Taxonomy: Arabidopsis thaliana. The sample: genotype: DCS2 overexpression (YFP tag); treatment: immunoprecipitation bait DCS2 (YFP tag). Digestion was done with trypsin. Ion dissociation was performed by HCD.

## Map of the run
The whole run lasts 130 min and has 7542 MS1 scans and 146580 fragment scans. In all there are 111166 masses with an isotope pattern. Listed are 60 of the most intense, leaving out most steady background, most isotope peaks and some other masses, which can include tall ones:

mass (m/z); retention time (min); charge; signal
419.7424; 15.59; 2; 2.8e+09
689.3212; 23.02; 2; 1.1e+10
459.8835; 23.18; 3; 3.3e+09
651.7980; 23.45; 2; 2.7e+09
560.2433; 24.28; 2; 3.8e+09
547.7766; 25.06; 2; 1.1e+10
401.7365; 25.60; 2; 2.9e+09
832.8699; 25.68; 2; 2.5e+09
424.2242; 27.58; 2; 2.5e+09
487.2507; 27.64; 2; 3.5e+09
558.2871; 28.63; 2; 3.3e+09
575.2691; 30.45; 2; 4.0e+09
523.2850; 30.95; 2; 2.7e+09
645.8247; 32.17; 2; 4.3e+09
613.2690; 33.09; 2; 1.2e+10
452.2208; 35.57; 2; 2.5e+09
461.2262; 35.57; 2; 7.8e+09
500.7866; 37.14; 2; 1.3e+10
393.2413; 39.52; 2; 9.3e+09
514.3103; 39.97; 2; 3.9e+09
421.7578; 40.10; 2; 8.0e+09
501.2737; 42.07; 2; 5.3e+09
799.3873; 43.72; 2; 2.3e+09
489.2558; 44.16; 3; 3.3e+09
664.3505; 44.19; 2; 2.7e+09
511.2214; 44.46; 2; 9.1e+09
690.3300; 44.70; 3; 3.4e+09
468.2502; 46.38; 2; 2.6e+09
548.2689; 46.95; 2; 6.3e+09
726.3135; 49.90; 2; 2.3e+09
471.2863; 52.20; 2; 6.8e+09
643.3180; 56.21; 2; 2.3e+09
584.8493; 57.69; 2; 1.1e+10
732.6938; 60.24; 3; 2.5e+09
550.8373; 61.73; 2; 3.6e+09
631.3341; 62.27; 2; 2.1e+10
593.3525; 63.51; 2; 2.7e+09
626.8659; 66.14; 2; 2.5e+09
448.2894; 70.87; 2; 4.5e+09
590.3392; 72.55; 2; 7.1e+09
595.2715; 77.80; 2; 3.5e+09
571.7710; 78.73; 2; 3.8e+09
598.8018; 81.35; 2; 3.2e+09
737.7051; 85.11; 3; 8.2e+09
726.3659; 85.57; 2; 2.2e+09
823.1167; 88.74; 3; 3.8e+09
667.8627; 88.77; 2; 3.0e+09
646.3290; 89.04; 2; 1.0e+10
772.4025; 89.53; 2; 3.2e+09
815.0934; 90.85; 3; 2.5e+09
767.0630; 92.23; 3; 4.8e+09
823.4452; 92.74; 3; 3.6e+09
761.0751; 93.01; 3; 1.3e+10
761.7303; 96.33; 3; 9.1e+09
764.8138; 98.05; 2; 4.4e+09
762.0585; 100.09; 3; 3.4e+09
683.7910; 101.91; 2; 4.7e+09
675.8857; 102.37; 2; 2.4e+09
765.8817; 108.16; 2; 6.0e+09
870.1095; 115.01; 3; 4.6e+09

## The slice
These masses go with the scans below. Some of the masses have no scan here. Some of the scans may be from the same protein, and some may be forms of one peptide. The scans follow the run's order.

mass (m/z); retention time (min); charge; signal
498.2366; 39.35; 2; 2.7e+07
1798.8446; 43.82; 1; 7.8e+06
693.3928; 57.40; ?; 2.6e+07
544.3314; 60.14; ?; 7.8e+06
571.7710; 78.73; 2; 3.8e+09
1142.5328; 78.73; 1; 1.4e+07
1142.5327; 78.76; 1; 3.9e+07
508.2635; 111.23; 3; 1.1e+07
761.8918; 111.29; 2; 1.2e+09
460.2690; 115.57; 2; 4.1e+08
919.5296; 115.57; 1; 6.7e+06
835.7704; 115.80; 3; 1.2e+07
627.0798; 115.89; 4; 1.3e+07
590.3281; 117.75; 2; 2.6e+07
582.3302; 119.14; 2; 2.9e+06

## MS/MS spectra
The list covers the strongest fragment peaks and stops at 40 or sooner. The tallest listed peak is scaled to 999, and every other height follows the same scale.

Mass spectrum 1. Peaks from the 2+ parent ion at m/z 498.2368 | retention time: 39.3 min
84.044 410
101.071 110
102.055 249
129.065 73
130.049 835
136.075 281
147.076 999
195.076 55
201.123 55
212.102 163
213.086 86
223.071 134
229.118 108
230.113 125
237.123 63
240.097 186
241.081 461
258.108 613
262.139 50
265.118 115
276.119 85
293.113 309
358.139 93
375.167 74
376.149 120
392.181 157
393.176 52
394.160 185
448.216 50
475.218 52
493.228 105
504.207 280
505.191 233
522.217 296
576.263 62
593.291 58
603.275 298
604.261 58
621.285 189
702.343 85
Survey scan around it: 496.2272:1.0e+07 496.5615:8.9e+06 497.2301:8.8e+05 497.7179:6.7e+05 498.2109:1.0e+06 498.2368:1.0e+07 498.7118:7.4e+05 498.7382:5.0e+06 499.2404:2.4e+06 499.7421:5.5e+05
ID: QTYEVVEQ [99%]
Protein: DEAD-box ATP-dependent RNA helicase 35 (RH35, Q9LU46)
Fragment annotation:
84.044 410 immonium E-H2O
101.071 110 a1
102.055 249 immonium E
129.065 73 y1-H2O
130.049 835 y1-NH3
136.075 281 immonium Y
147.076 999 y1
195.076 55 unassigned
201.123 55 internal-EV-CO
212.102 163 b2-H2O
213.086 86 b2-NH3
223.071 134 unassigned
229.118 108 internal-EV
230.113 125 b2
237.123 63 internal-TY-CO
240.097 186 unassigned
241.081 461 unassigned
258.108 613 y2-H2O
262.139 50 unassigned
265.118 115 internal-TY
276.119 85 y2
293.113 309 internal-YE
358.139 93 unassigned
375.167 74 b3-H2O
376.149 120 b3-NH3
392.181 157 internal-YEV
393.176 52 b3
394.160 185 internal-TYE
448.216 50 unassigned
475.218 52 unassigned
493.228 105 internal-TYEV
504.207 280 b4-H2O
505.191 233 b4-NH3
522.217 296 b4
576.263 62 unassigned
593.291 58 a5
603.275 298 b5-H2O
604.261 58 b5-NH3
621.285 189 b5
702.343 85 b6-H2O

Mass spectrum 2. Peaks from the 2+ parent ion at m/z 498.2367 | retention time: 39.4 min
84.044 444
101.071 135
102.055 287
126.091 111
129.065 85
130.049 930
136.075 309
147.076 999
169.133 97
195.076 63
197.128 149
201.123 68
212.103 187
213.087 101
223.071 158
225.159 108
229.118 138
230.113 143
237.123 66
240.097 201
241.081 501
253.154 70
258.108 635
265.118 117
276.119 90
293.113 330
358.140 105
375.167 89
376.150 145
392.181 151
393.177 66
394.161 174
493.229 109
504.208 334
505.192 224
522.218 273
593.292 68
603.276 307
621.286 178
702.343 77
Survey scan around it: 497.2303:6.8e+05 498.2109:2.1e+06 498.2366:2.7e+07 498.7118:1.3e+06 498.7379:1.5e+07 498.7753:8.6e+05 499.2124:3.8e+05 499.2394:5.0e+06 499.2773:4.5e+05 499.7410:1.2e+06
Same precursor as scan 1 and at about the same time. Recurring here: scan 1's b2, b3, b4, b5, y1 and y2.
ID: QTYEVVEQ [99%]
Protein: DEAD-box ATP-dependent RNA helicase 35 (RH35, Q9LU46)
Fragment annotation:
84.044 444 immonium E-H2O
101.071 135 a1
102.055 287 immonium E
126.091 111 unassigned
129.065 85 y1-H2O
130.049 930 y1-NH3
136.075 309 immonium Y
147.076 999 y1
169.133 97 unassigned
195.076 63 unassigned
197.128 149 unassigned
201.123 68 internal-EV-CO
212.103 187 b2-H2O
213.087 101 b2-NH3
223.071 158 unassigned
225.159 108 unassigned
229.118 138 internal-EV
230.113 143 b2
237.123 66 internal-TY-CO
240.097 201 unassigned
241.081 501 unassigned
253.154 70 unassigned
258.108 635 y2-H2O
265.118 117 internal-TY
276.119 90 y2
293.113 330 internal-YE
358.140 105 unassigned
375.167 89 b3-H2O
376.150 145 b3-NH3
392.181 151 internal-YEV
393.177 66 b3
394.161 174 internal-TYE
493.229 109 internal-TYEV
504.208 334 b4-H2O
505.192 224 b4-NH3
522.218 273 b4
593.292 68 a5
603.276 307 b5-H2O
621.286 178 b5
702.343 77 b6-H2O

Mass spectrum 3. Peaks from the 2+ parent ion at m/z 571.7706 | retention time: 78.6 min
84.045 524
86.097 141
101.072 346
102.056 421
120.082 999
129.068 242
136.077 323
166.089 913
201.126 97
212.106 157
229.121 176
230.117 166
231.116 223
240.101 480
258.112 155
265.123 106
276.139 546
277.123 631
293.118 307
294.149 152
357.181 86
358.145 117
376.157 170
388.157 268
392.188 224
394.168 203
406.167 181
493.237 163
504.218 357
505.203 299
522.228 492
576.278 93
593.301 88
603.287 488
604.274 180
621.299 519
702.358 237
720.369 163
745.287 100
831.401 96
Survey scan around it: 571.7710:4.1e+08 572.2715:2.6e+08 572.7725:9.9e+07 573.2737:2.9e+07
Relative to scan 1, this peptide measures about 147.07 Da heavier. Recurring here: scan 1's b2, b4 and b5. Moved by the same mass: that scan's y1 to 294.15 (y2 here).
ID: QTYEVVEQF [99%]
Protein: DEAD-box ATP-dependent RNA helicase 35 (RH35, Q9LU46)
Fragment annotation:
84.045 524 immonium E-H2O
86.097 141 unassigned
101.072 346 a1
102.056 421 immonium E
120.082 999 immonium F
129.068 242 unassigned
136.077 323 immonium Y
166.089 913 y1
201.126 97 internal-EV-CO
212.106 157 b2-H2O
229.121 176 internal-EV
230.117 166 b2
231.116 223 unassigned
240.101 480 internal-EQ-H2O
258.112 155 internal-EQ
265.123 106 internal-TY
276.139 546 y2-H2O
277.123 631 y2-NH3
293.118 307 internal-YE
294.149 152 y2
357.181 86 internal-VEQ
358.145 117 unassigned
376.157 170 b3-NH3
388.157 268 unassigned
392.188 224 internal-YEV
394.168 203 internal-TYE
406.167 181 y3-NH3
493.237 163 internal-TYEV
504.218 357 b4-H2O
505.203 299 b4-NH3
522.228 492 b4
576.278 93 unassigned
593.301 88 a5
603.287 488 b5-H2O
604.274 180 b5-NH3
621.299 519 b5
702.358 237 b6-H2O
720.369 163 b6
745.287 100 unassigned
831.401 96 b7-H2O

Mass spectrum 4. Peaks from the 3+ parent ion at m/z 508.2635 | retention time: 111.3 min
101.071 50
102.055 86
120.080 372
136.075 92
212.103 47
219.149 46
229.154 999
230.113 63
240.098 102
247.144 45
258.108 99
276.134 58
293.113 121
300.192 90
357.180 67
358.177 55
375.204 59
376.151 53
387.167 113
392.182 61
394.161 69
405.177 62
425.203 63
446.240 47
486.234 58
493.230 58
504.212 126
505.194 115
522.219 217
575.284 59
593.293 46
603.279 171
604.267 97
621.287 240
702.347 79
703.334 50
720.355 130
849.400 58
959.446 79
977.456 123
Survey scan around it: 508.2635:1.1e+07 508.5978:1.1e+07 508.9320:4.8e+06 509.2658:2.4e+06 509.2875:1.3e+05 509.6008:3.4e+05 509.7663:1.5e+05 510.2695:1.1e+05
Compared with scan 3, this peptide measures about 380.24 Da heavier. Recurring here: that scan's b2, b4, b5 and b6.
ID: QTYEVVEQFVAPL [99%]
Protein: DEAD-box ATP-dependent RNA helicase 35 (RH35, Q9LU46)
Fragment annotation:
101.071 50 a1
102.055 86 immonium E
120.080 372 immonium F
136.075 92 immonium Y
212.103 47 b2-H2O
219.149 46 internal-FV-CO
229.154 999 y2
230.113 63 b2
240.098 102 internal-EQ-H2O
247.144 45 internal-FV
258.108 99 internal-EQ
276.134 58 internal-QF
293.113 121 internal-YE
300.192 90 y3
357.180 67 internal-VEQ
358.177 55 unassigned
375.204 59 internal-QFV
376.151 53 b3-NH3
387.167 113 internal-EQF-H2O
392.182 61 internal-YEV
394.161 69 internal-TYE
405.177 62 internal-EQF
425.203 63 unassigned
446.240 47 internal-QFVA
486.234 58 unassigned
493.230 58 internal-TYEV
504.212 126 b4-H2O
505.194 115 b4-NH3
522.219 217 b4
575.284 59 unassigned
593.293 46 a5
603.279 171 b5-H2O
604.267 97 b5-NH3
621.287 240 b5
702.347 79 b6-H2O
703.334 50 b6-NH3
720.355 130 b6
849.400 58 b7
959.446 79 b8-H2O
977.456 123 b8

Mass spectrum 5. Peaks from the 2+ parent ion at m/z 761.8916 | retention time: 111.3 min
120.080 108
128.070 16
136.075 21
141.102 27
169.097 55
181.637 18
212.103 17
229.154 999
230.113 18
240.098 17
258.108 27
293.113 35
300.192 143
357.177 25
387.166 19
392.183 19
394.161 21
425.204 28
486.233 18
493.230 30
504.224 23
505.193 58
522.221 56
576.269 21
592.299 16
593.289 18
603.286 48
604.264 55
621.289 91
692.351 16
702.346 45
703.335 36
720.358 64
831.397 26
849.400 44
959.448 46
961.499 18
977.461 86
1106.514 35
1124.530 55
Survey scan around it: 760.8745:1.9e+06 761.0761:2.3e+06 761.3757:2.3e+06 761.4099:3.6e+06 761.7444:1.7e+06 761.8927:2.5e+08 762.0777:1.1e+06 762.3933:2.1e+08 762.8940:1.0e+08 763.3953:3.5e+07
The same neutral mass as scan 4, at another charge and at about the same time. Shared peaks include that scan's b2, b4, b5, b6, b7, b8, y2 and y3.
ID: QTYEVVEQFVAPL [99%]
Protein: DEAD-box ATP-dependent RNA helicase 35 (RH35, Q9LU46)
Fragment annotation:
120.080 108 immonium F
128.070 16 unassigned
136.075 21 immonium Y
141.102 27 internal-AP-CO
169.097 55 internal-AP
181.637 18 unassigned
212.103 17 b2-H2O
229.154 999 y2
230.113 18 b2
240.098 17 internal-EQ-H2O
258.108 27 internal-EQ
293.113 35 internal-YE
300.192 143 y3
357.177 25 internal-VEQ
387.166 19 unassigned
392.183 19 internal-YEV
394.161 21 internal-TYE
425.204 28 unassigned
486.233 18 unassigned
493.230 30 internal-TYEV
504.224 23 unassigned
505.193 58 b4-NH3
522.221 56 b4
576.269 21 unassigned
592.299 16 unassigned
593.289 18 unassigned
603.286 48 unassigned
604.264 55 b5-NH3
621.289 91 b5
692.351 16 unassigned
702.346 45 b6-H2O
703.335 36 b6-NH3
720.358 64 b6
831.397 26 b7-H2O
849.400 44 b7
959.448 46 b8-H2O
961.499 18 unassigned
977.461 86 b8
1106.514 35 b9-H2O
1124.530 55 b9

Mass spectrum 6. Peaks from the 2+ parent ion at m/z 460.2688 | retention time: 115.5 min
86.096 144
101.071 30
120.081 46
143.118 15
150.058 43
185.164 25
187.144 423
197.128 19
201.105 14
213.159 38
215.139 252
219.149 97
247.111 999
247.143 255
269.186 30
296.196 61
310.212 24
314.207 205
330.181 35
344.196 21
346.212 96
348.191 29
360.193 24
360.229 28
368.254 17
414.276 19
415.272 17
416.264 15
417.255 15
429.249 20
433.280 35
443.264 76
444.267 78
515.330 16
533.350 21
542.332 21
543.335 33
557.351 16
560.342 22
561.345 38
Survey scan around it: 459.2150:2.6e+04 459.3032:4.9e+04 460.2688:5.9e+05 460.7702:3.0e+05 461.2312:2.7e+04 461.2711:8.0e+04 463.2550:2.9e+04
ID: TLVFVLPM [98%]
Protein: DEAD-box ATP-dependent RNA helicase 35 (RH35, Q9LU46) (or a close relative)
Fragment annotation:
86.096 144 immonium L/I
101.071 30 unassigned
120.081 46 immonium F
143.118 15 unassigned
150.058 43 y1
185.164 25 internal-LV-CO
187.144 423 a2
197.128 19 b2-H2O
201.105 14 unassigned
213.159 38 internal-LV
215.139 252 b2
219.149 97 internal-VF-CO
247.111 999 y2
247.143 255 internal-VF
269.186 30 unassigned
296.196 61 b3-H2O
310.212 24 internal-VLP
314.207 205 b3
330.181 35 unassigned
344.196 21 unassigned
346.212 96 internal-VFV
348.191 29 unassigned
360.193 24 y3
360.229 28 internal-LVF
368.254 17 unassigned
414.276 19 unassigned
415.272 17 unassigned
416.264 15 unassigned
417.255 15 unassigned
429.249 20 unassigned
433.280 35 unassigned
443.264 76 b4-H2O
444.267 78 unassigned
515.330 16 unassigned
533.350 21 unassigned
542.332 21 b5-H2O
543.335 33 unassigned
557.351 16 unassigned
560.342 22 b5
561.345 38 unassigned

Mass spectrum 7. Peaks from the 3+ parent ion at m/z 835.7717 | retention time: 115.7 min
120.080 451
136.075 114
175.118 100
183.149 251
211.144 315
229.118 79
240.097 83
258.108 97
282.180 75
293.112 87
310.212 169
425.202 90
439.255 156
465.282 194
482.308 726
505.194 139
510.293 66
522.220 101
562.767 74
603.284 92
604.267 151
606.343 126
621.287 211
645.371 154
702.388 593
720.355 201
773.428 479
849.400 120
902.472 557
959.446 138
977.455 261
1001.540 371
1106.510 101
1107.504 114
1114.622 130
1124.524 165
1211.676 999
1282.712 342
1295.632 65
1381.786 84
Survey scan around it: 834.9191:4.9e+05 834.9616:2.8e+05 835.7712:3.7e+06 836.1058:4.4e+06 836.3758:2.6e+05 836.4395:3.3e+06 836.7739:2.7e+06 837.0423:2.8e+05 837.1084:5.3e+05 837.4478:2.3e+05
Against scan 4, this peptide measures about 982.52 Da heavier. The peaks in common include scan 4's b4, b5, b6, b7 and b8. Shifted by that mass: that scan's y2 to 1211.68 (y11 here), y3 to 1282.71 (y12 here).
ID: QTYEVVEQFVAPLVEAGYPPLR [99%]
Protein: DEAD-box ATP-dependent RNA helicase 35 (RH35, Q9LU46)
Fragment annotation:
120.080 451 immonium F
136.075 114 immonium Y
175.118 100 y1
183.149 251 internal-PL-CO
211.144 315 internal-PL
229.118 79 internal-EV
240.097 83 internal-EQ-H2O
258.108 97 internal-EQ
282.180 75 internal-APL
293.112 87 internal-YE
310.212 169 internal-PLV
425.202 90 unassigned
439.255 156 internal-PLVE
465.282 194 y4-NH3
482.308 726 y4
505.194 139 b4-NH3
510.293 66 internal-PLVEA
522.220 101 b4
562.767 74 unassigned
603.284 92 unassigned
604.267 151 b5-NH3
606.343 126 y11 2+
621.287 211 b5
645.371 154 y5
702.388 593 y6
720.355 201 b6
773.428 479 y7
849.400 120 b7
902.472 557 y8
959.446 138 b8-H2O
977.455 261 b8
1001.540 371 y9
1106.510 101 b9-H2O
1107.504 114 b9-NH3
1114.622 130 y10
1124.524 165 b9
1211.676 999 y11
1282.712 342 y12
1295.632 65 unassigned
1381.786 84 y13

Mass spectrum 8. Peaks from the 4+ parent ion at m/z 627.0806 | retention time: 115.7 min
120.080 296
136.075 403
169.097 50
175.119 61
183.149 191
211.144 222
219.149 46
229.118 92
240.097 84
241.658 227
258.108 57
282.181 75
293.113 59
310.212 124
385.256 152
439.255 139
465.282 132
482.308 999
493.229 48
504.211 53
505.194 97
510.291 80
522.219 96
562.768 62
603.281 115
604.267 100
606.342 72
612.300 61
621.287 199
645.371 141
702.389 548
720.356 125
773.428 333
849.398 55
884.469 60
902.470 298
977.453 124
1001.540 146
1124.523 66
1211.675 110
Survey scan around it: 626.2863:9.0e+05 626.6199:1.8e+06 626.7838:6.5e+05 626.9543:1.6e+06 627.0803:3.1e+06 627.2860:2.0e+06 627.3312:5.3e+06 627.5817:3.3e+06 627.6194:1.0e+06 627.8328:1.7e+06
The same neutral mass as scan 7, at another charge and at about the same time. Shared peaks include scan 7's y4, y5, y6, y7, y8, y9, y11 and y11 2+.
ID: QTYEVVEQFVAPLVEAGYPPLR [99%]
Protein: DEAD-box ATP-dependent RNA helicase 35 (RH35, Q9LU46)
Fragment annotation:
120.080 296 immonium F
136.075 403 immonium Y
169.097 50 internal-AP
175.119 61 y1
183.149 191 internal-PL-CO
211.144 222 internal-PL
219.149 46 unassigned
229.118 92 internal-EV
240.097 84 internal-EQ-H2O
241.658 227 y4 2+
258.108 57 internal-EQ
282.181 75 internal-APL
293.113 59 internal-YE
310.212 124 internal-PLV
385.256 152 y3
439.255 139 internal-PLVE
465.282 132 y4-NH3
482.308 999 y4
493.229 48 internal-TYEV
504.211 53 b4-H2O
505.194 97 b4-NH3
510.291 80 internal-PLVEA
522.219 96 b4
562.768 62 unassigned
603.281 115 b5-H2O
604.267 100 unassigned
606.342 72 y11 2+
612.300 61 unassigned
621.287 199 b5
645.371 141 y5
702.389 548 y6
720.356 125 b6
773.428 333 y7
849.398 55 b7
884.469 60 y8-H2O
902.470 298 y8
977.453 124 b8
1001.540 146 y9
1124.523 66 b9
1211.675 110 y11

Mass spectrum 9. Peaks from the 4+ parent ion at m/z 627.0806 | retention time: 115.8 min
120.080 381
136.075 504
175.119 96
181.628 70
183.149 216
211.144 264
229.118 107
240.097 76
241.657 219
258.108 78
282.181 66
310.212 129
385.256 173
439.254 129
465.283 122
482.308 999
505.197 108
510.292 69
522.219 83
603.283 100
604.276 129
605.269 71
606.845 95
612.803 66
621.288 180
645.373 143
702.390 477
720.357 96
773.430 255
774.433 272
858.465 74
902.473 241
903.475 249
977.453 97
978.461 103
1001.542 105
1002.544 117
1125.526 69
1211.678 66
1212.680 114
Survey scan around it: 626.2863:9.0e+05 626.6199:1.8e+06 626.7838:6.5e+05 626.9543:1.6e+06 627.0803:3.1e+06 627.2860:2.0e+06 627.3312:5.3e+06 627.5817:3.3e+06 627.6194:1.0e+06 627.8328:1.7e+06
The same precursor as scan 8 and at about the same time. Shared peaks include scan 8's y4, y4 2+, y5, y6, y7, y8, y9 and y11.
ID: QTYEVVEQFVAPLVEAGYPPLR [99%]
Protein: DEAD-box ATP-dependent RNA helicase 35 (RH35, Q9LU46)
Fragment annotation:
120.080 381 immonium F
136.075 504 immonium Y
175.119 96 y1
181.628 70 unassigned
183.149 216 internal-PL-CO
211.144 264 internal-PL
229.118 107 internal-EV
240.097 76 internal-EQ-H2O
241.657 219 y4 2+
258.108 78 internal-EQ
282.181 66 internal-APL
310.212 129 internal-PLV
385.256 173 y3
439.254 129 internal-PLVE
465.283 122 y4-NH3
482.308 999 y4
505.197 108 b4-NH3
510.292 69 internal-PLVEA
522.219 83 b4
603.283 100 b5-H2O
604.276 129 unassigned
605.269 71 unassigned
606.845 95 unassigned
612.803 66 unassigned
621.288 180 b5
645.373 143 y5
702.390 477 y6
720.357 96 b6
773.430 255 y7
774.433 272 unassigned
858.465 74 unassigned
902.473 241 y8
903.475 249 y8 isotope
977.453 97 b8
978.461 103 b8 isotope
1001.542 105 y9
1002.544 117 y9 isotope
1125.526 69 unassigned
1211.678 66 y11
1212.680 114 unassigned

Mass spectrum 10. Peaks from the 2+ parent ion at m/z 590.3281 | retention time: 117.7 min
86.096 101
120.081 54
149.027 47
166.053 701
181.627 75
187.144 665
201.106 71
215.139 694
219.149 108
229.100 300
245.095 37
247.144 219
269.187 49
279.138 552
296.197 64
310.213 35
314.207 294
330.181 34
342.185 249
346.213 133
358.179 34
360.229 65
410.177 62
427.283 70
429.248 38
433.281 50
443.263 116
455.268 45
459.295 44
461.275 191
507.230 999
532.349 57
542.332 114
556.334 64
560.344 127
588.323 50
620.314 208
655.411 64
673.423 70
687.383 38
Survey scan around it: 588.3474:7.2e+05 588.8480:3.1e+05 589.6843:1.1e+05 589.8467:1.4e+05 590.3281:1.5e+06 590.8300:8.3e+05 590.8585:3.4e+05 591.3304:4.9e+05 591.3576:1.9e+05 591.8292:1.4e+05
Compared with scan 6, the neutral mass is about 260.12 Da heavier. Recurring here: that scan's b2, b3 and b5. Moved by the same mass: scan 6's y1 to 410.18 (y3 here), y2 to 507.23 (y4 here), y3 to 620.31 (y5 here).
ID: TLVFVLPMIM(ox) [99%]
Protein: DEAD-box ATP-dependent RNA helicase 35 (RH35, Q9LU46)
Fragment annotation:
86.096 101 immonium L/I
120.081 54 immonium F
149.027 47 unassigned
166.053 701 y1
181.627 75 unassigned
187.144 665 a2
201.106 71 internal-PM-CO
215.139 694 b2
219.149 108 internal-VF-CO
229.100 300 internal-PM
245.095 37 unassigned
247.144 219 internal-VF
269.187 49 unassigned
279.138 552 y2
296.197 64 b3-H2O
310.213 35 internal-VLP
314.207 294 b3
330.181 34 unassigned
342.185 249 internal-LPM
346.213 133 internal-VFV
358.179 34 unassigned
360.229 65 internal-LVF
410.177 62 y3
427.283 70 unassigned
429.248 38 unassigned
433.281 50 a4
443.263 116 b4-H2O
455.268 45 internal-LPMI
459.295 44 internal-LVFV
461.275 191 b4
507.230 999 y4
532.349 57 a5
542.332 114 b5-H2O
556.334 64 unassigned
560.344 127 b5
588.323 50 unassigned
620.314 208 y5
655.411 64 b6-H2O
673.423 70 b6
687.383 38 unassigned

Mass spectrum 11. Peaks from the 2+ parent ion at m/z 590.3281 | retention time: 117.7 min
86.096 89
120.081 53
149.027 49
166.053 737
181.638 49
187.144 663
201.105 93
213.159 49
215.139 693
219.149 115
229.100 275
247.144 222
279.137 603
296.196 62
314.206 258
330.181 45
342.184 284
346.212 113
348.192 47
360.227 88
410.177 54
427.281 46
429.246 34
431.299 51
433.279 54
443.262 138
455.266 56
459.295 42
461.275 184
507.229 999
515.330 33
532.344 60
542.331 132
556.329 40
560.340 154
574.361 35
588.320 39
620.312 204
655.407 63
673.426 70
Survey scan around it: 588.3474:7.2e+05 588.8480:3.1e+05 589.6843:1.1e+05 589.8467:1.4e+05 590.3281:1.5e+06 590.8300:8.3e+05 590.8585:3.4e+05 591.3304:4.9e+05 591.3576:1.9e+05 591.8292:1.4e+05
Same precursor as scan 10 and at about the same time. The peaks in common include that scan's b4, b5, b6, y1, y2, y3, y4 and y5.
ID: TLVFVLPMIM(ox) [99%]
Protein: DEAD-box ATP-dependent RNA helicase 35 (RH35, Q9LU46)
Fragment annotation:
86.096 89 immonium L/I
120.081 53 immonium F
149.027 49 unassigned
166.053 737 y1
181.638 49 unassigned
187.144 663 a2
201.105 93 internal-PM-CO
213.159 49 internal-LV
215.139 693 b2
219.149 115 internal-VF-CO
229.100 275 internal-PM
247.144 222 internal-VF
279.137 603 y2
296.196 62 b3-H2O
314.206 258 b3
330.181 45 unassigned
342.184 284 internal-LPM
346.212 113 internal-VFV
348.192 47 unassigned
360.227 88 internal-LVF
410.177 54 y3
427.281 46 unassigned
429.246 34 unassigned
431.299 51 unassigned
433.279 54 a4
443.262 138 b4-H2O
455.266 56 internal-LPMI
459.295 42 internal-LVFV
461.275 184 b4
507.229 999 y4
515.330 33 unassigned
532.344 60 a5
542.331 132 b5-H2O
556.329 40 unassigned
560.340 154 b5
574.361 35 unassigned
588.320 39 unassigned
620.312 204 y5
655.407 63 unassigned
673.426 70 b6

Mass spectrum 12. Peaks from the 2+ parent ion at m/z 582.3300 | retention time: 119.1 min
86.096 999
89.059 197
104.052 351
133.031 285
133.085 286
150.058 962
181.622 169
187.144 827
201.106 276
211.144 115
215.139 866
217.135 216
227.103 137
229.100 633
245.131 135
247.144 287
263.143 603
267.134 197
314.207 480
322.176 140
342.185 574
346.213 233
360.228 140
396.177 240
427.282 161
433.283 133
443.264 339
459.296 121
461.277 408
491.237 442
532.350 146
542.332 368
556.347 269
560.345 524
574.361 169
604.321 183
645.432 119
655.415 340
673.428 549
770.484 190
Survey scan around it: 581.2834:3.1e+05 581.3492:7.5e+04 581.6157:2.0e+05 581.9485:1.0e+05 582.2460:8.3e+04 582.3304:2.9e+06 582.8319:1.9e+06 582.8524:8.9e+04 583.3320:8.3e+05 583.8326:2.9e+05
Compared with scan 10, the neutral mass is about 16.00 Da lighter. Shared peaks include that scan's b2, b3, b4, b5 and b6. Moved by the same mass: scan 10's y1 to 150.06, y2 to 263.14, y4 to 491.24, y5 to 604.32.
ID: TLVFVLPMIM [99%]
Protein: DEAD-box ATP-dependent RNA helicase 35 (RH35, Q9LU46)
Fragment annotation:
86.096 999 immonium L/I
89.059 197 unassigned
104.052 351 immonium M
133.031 285 unassigned
133.085 286 unassigned
150.058 962 y1
181.622 169 unassigned
187.144 827 a2
201.106 276 internal-PM-CO
211.144 115 internal-LP
215.139 866 b2
217.135 216 unassigned
227.103 137 unassigned
229.100 633 internal-PM
245.131 135 y2-H2O
247.144 287 internal-VF
263.143 603 y2
267.134 197 unassigned
314.207 480 b3
322.176 140 unassigned
342.185 574 internal-LPM
346.213 233 internal-VFV
360.228 140 internal-LVF
396.177 240 unassigned
427.282 161 unassigned
433.283 133 a4
443.264 339 b4-H2O
459.296 121 internal-LVFV
461.277 408 b4
491.237 442 y4
532.350 146 a5
542.332 368 b5-H2O
556.347 269 unassigned
560.345 524 b5
574.361 169 unassigned
604.321 183 y5
645.432 119 a6
655.415 340 b6-H2O
673.428 549 b6
770.484 190 b7

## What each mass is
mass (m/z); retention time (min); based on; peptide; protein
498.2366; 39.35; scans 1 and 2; QTYEVVEQ; RH35
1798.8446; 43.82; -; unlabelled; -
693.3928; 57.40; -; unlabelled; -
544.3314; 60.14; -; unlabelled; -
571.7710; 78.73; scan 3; QTYEVVEQF; RH35
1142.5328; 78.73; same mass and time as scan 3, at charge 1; QTYEVVEQF; RH35
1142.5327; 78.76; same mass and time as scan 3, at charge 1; QTYEVVEQF; RH35
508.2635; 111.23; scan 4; QTYEVVEQFVAPL; RH35
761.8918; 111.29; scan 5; QTYEVVEQFVAPL; RH35
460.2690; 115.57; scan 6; TLVFVLPM; RH35 (or a close relative)
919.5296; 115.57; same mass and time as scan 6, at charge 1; TLVFVLPM; RH35 (or a close relative)
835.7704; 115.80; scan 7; QTYEVVEQFVAPLVEAGYPPLR; RH35
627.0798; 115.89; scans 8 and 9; QTYEVVEQFVAPLVEAGYPPLR; RH35
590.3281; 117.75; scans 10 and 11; TLVFVLPMIM(ox); RH35
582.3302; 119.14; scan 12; TLVFVLPMIM; RH35

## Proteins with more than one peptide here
- Scans 1, 2, 3, 4, 5, 6, 7, 8, 9, 10, 11 and 12: 6 peptides of DEAD-box ATP-dependent RNA helicase 35 (RH35, Q9LU46). These scans cover residues 197-206 and 237-258 of its 591 residues. 1 of the peptides could also come from a close relative.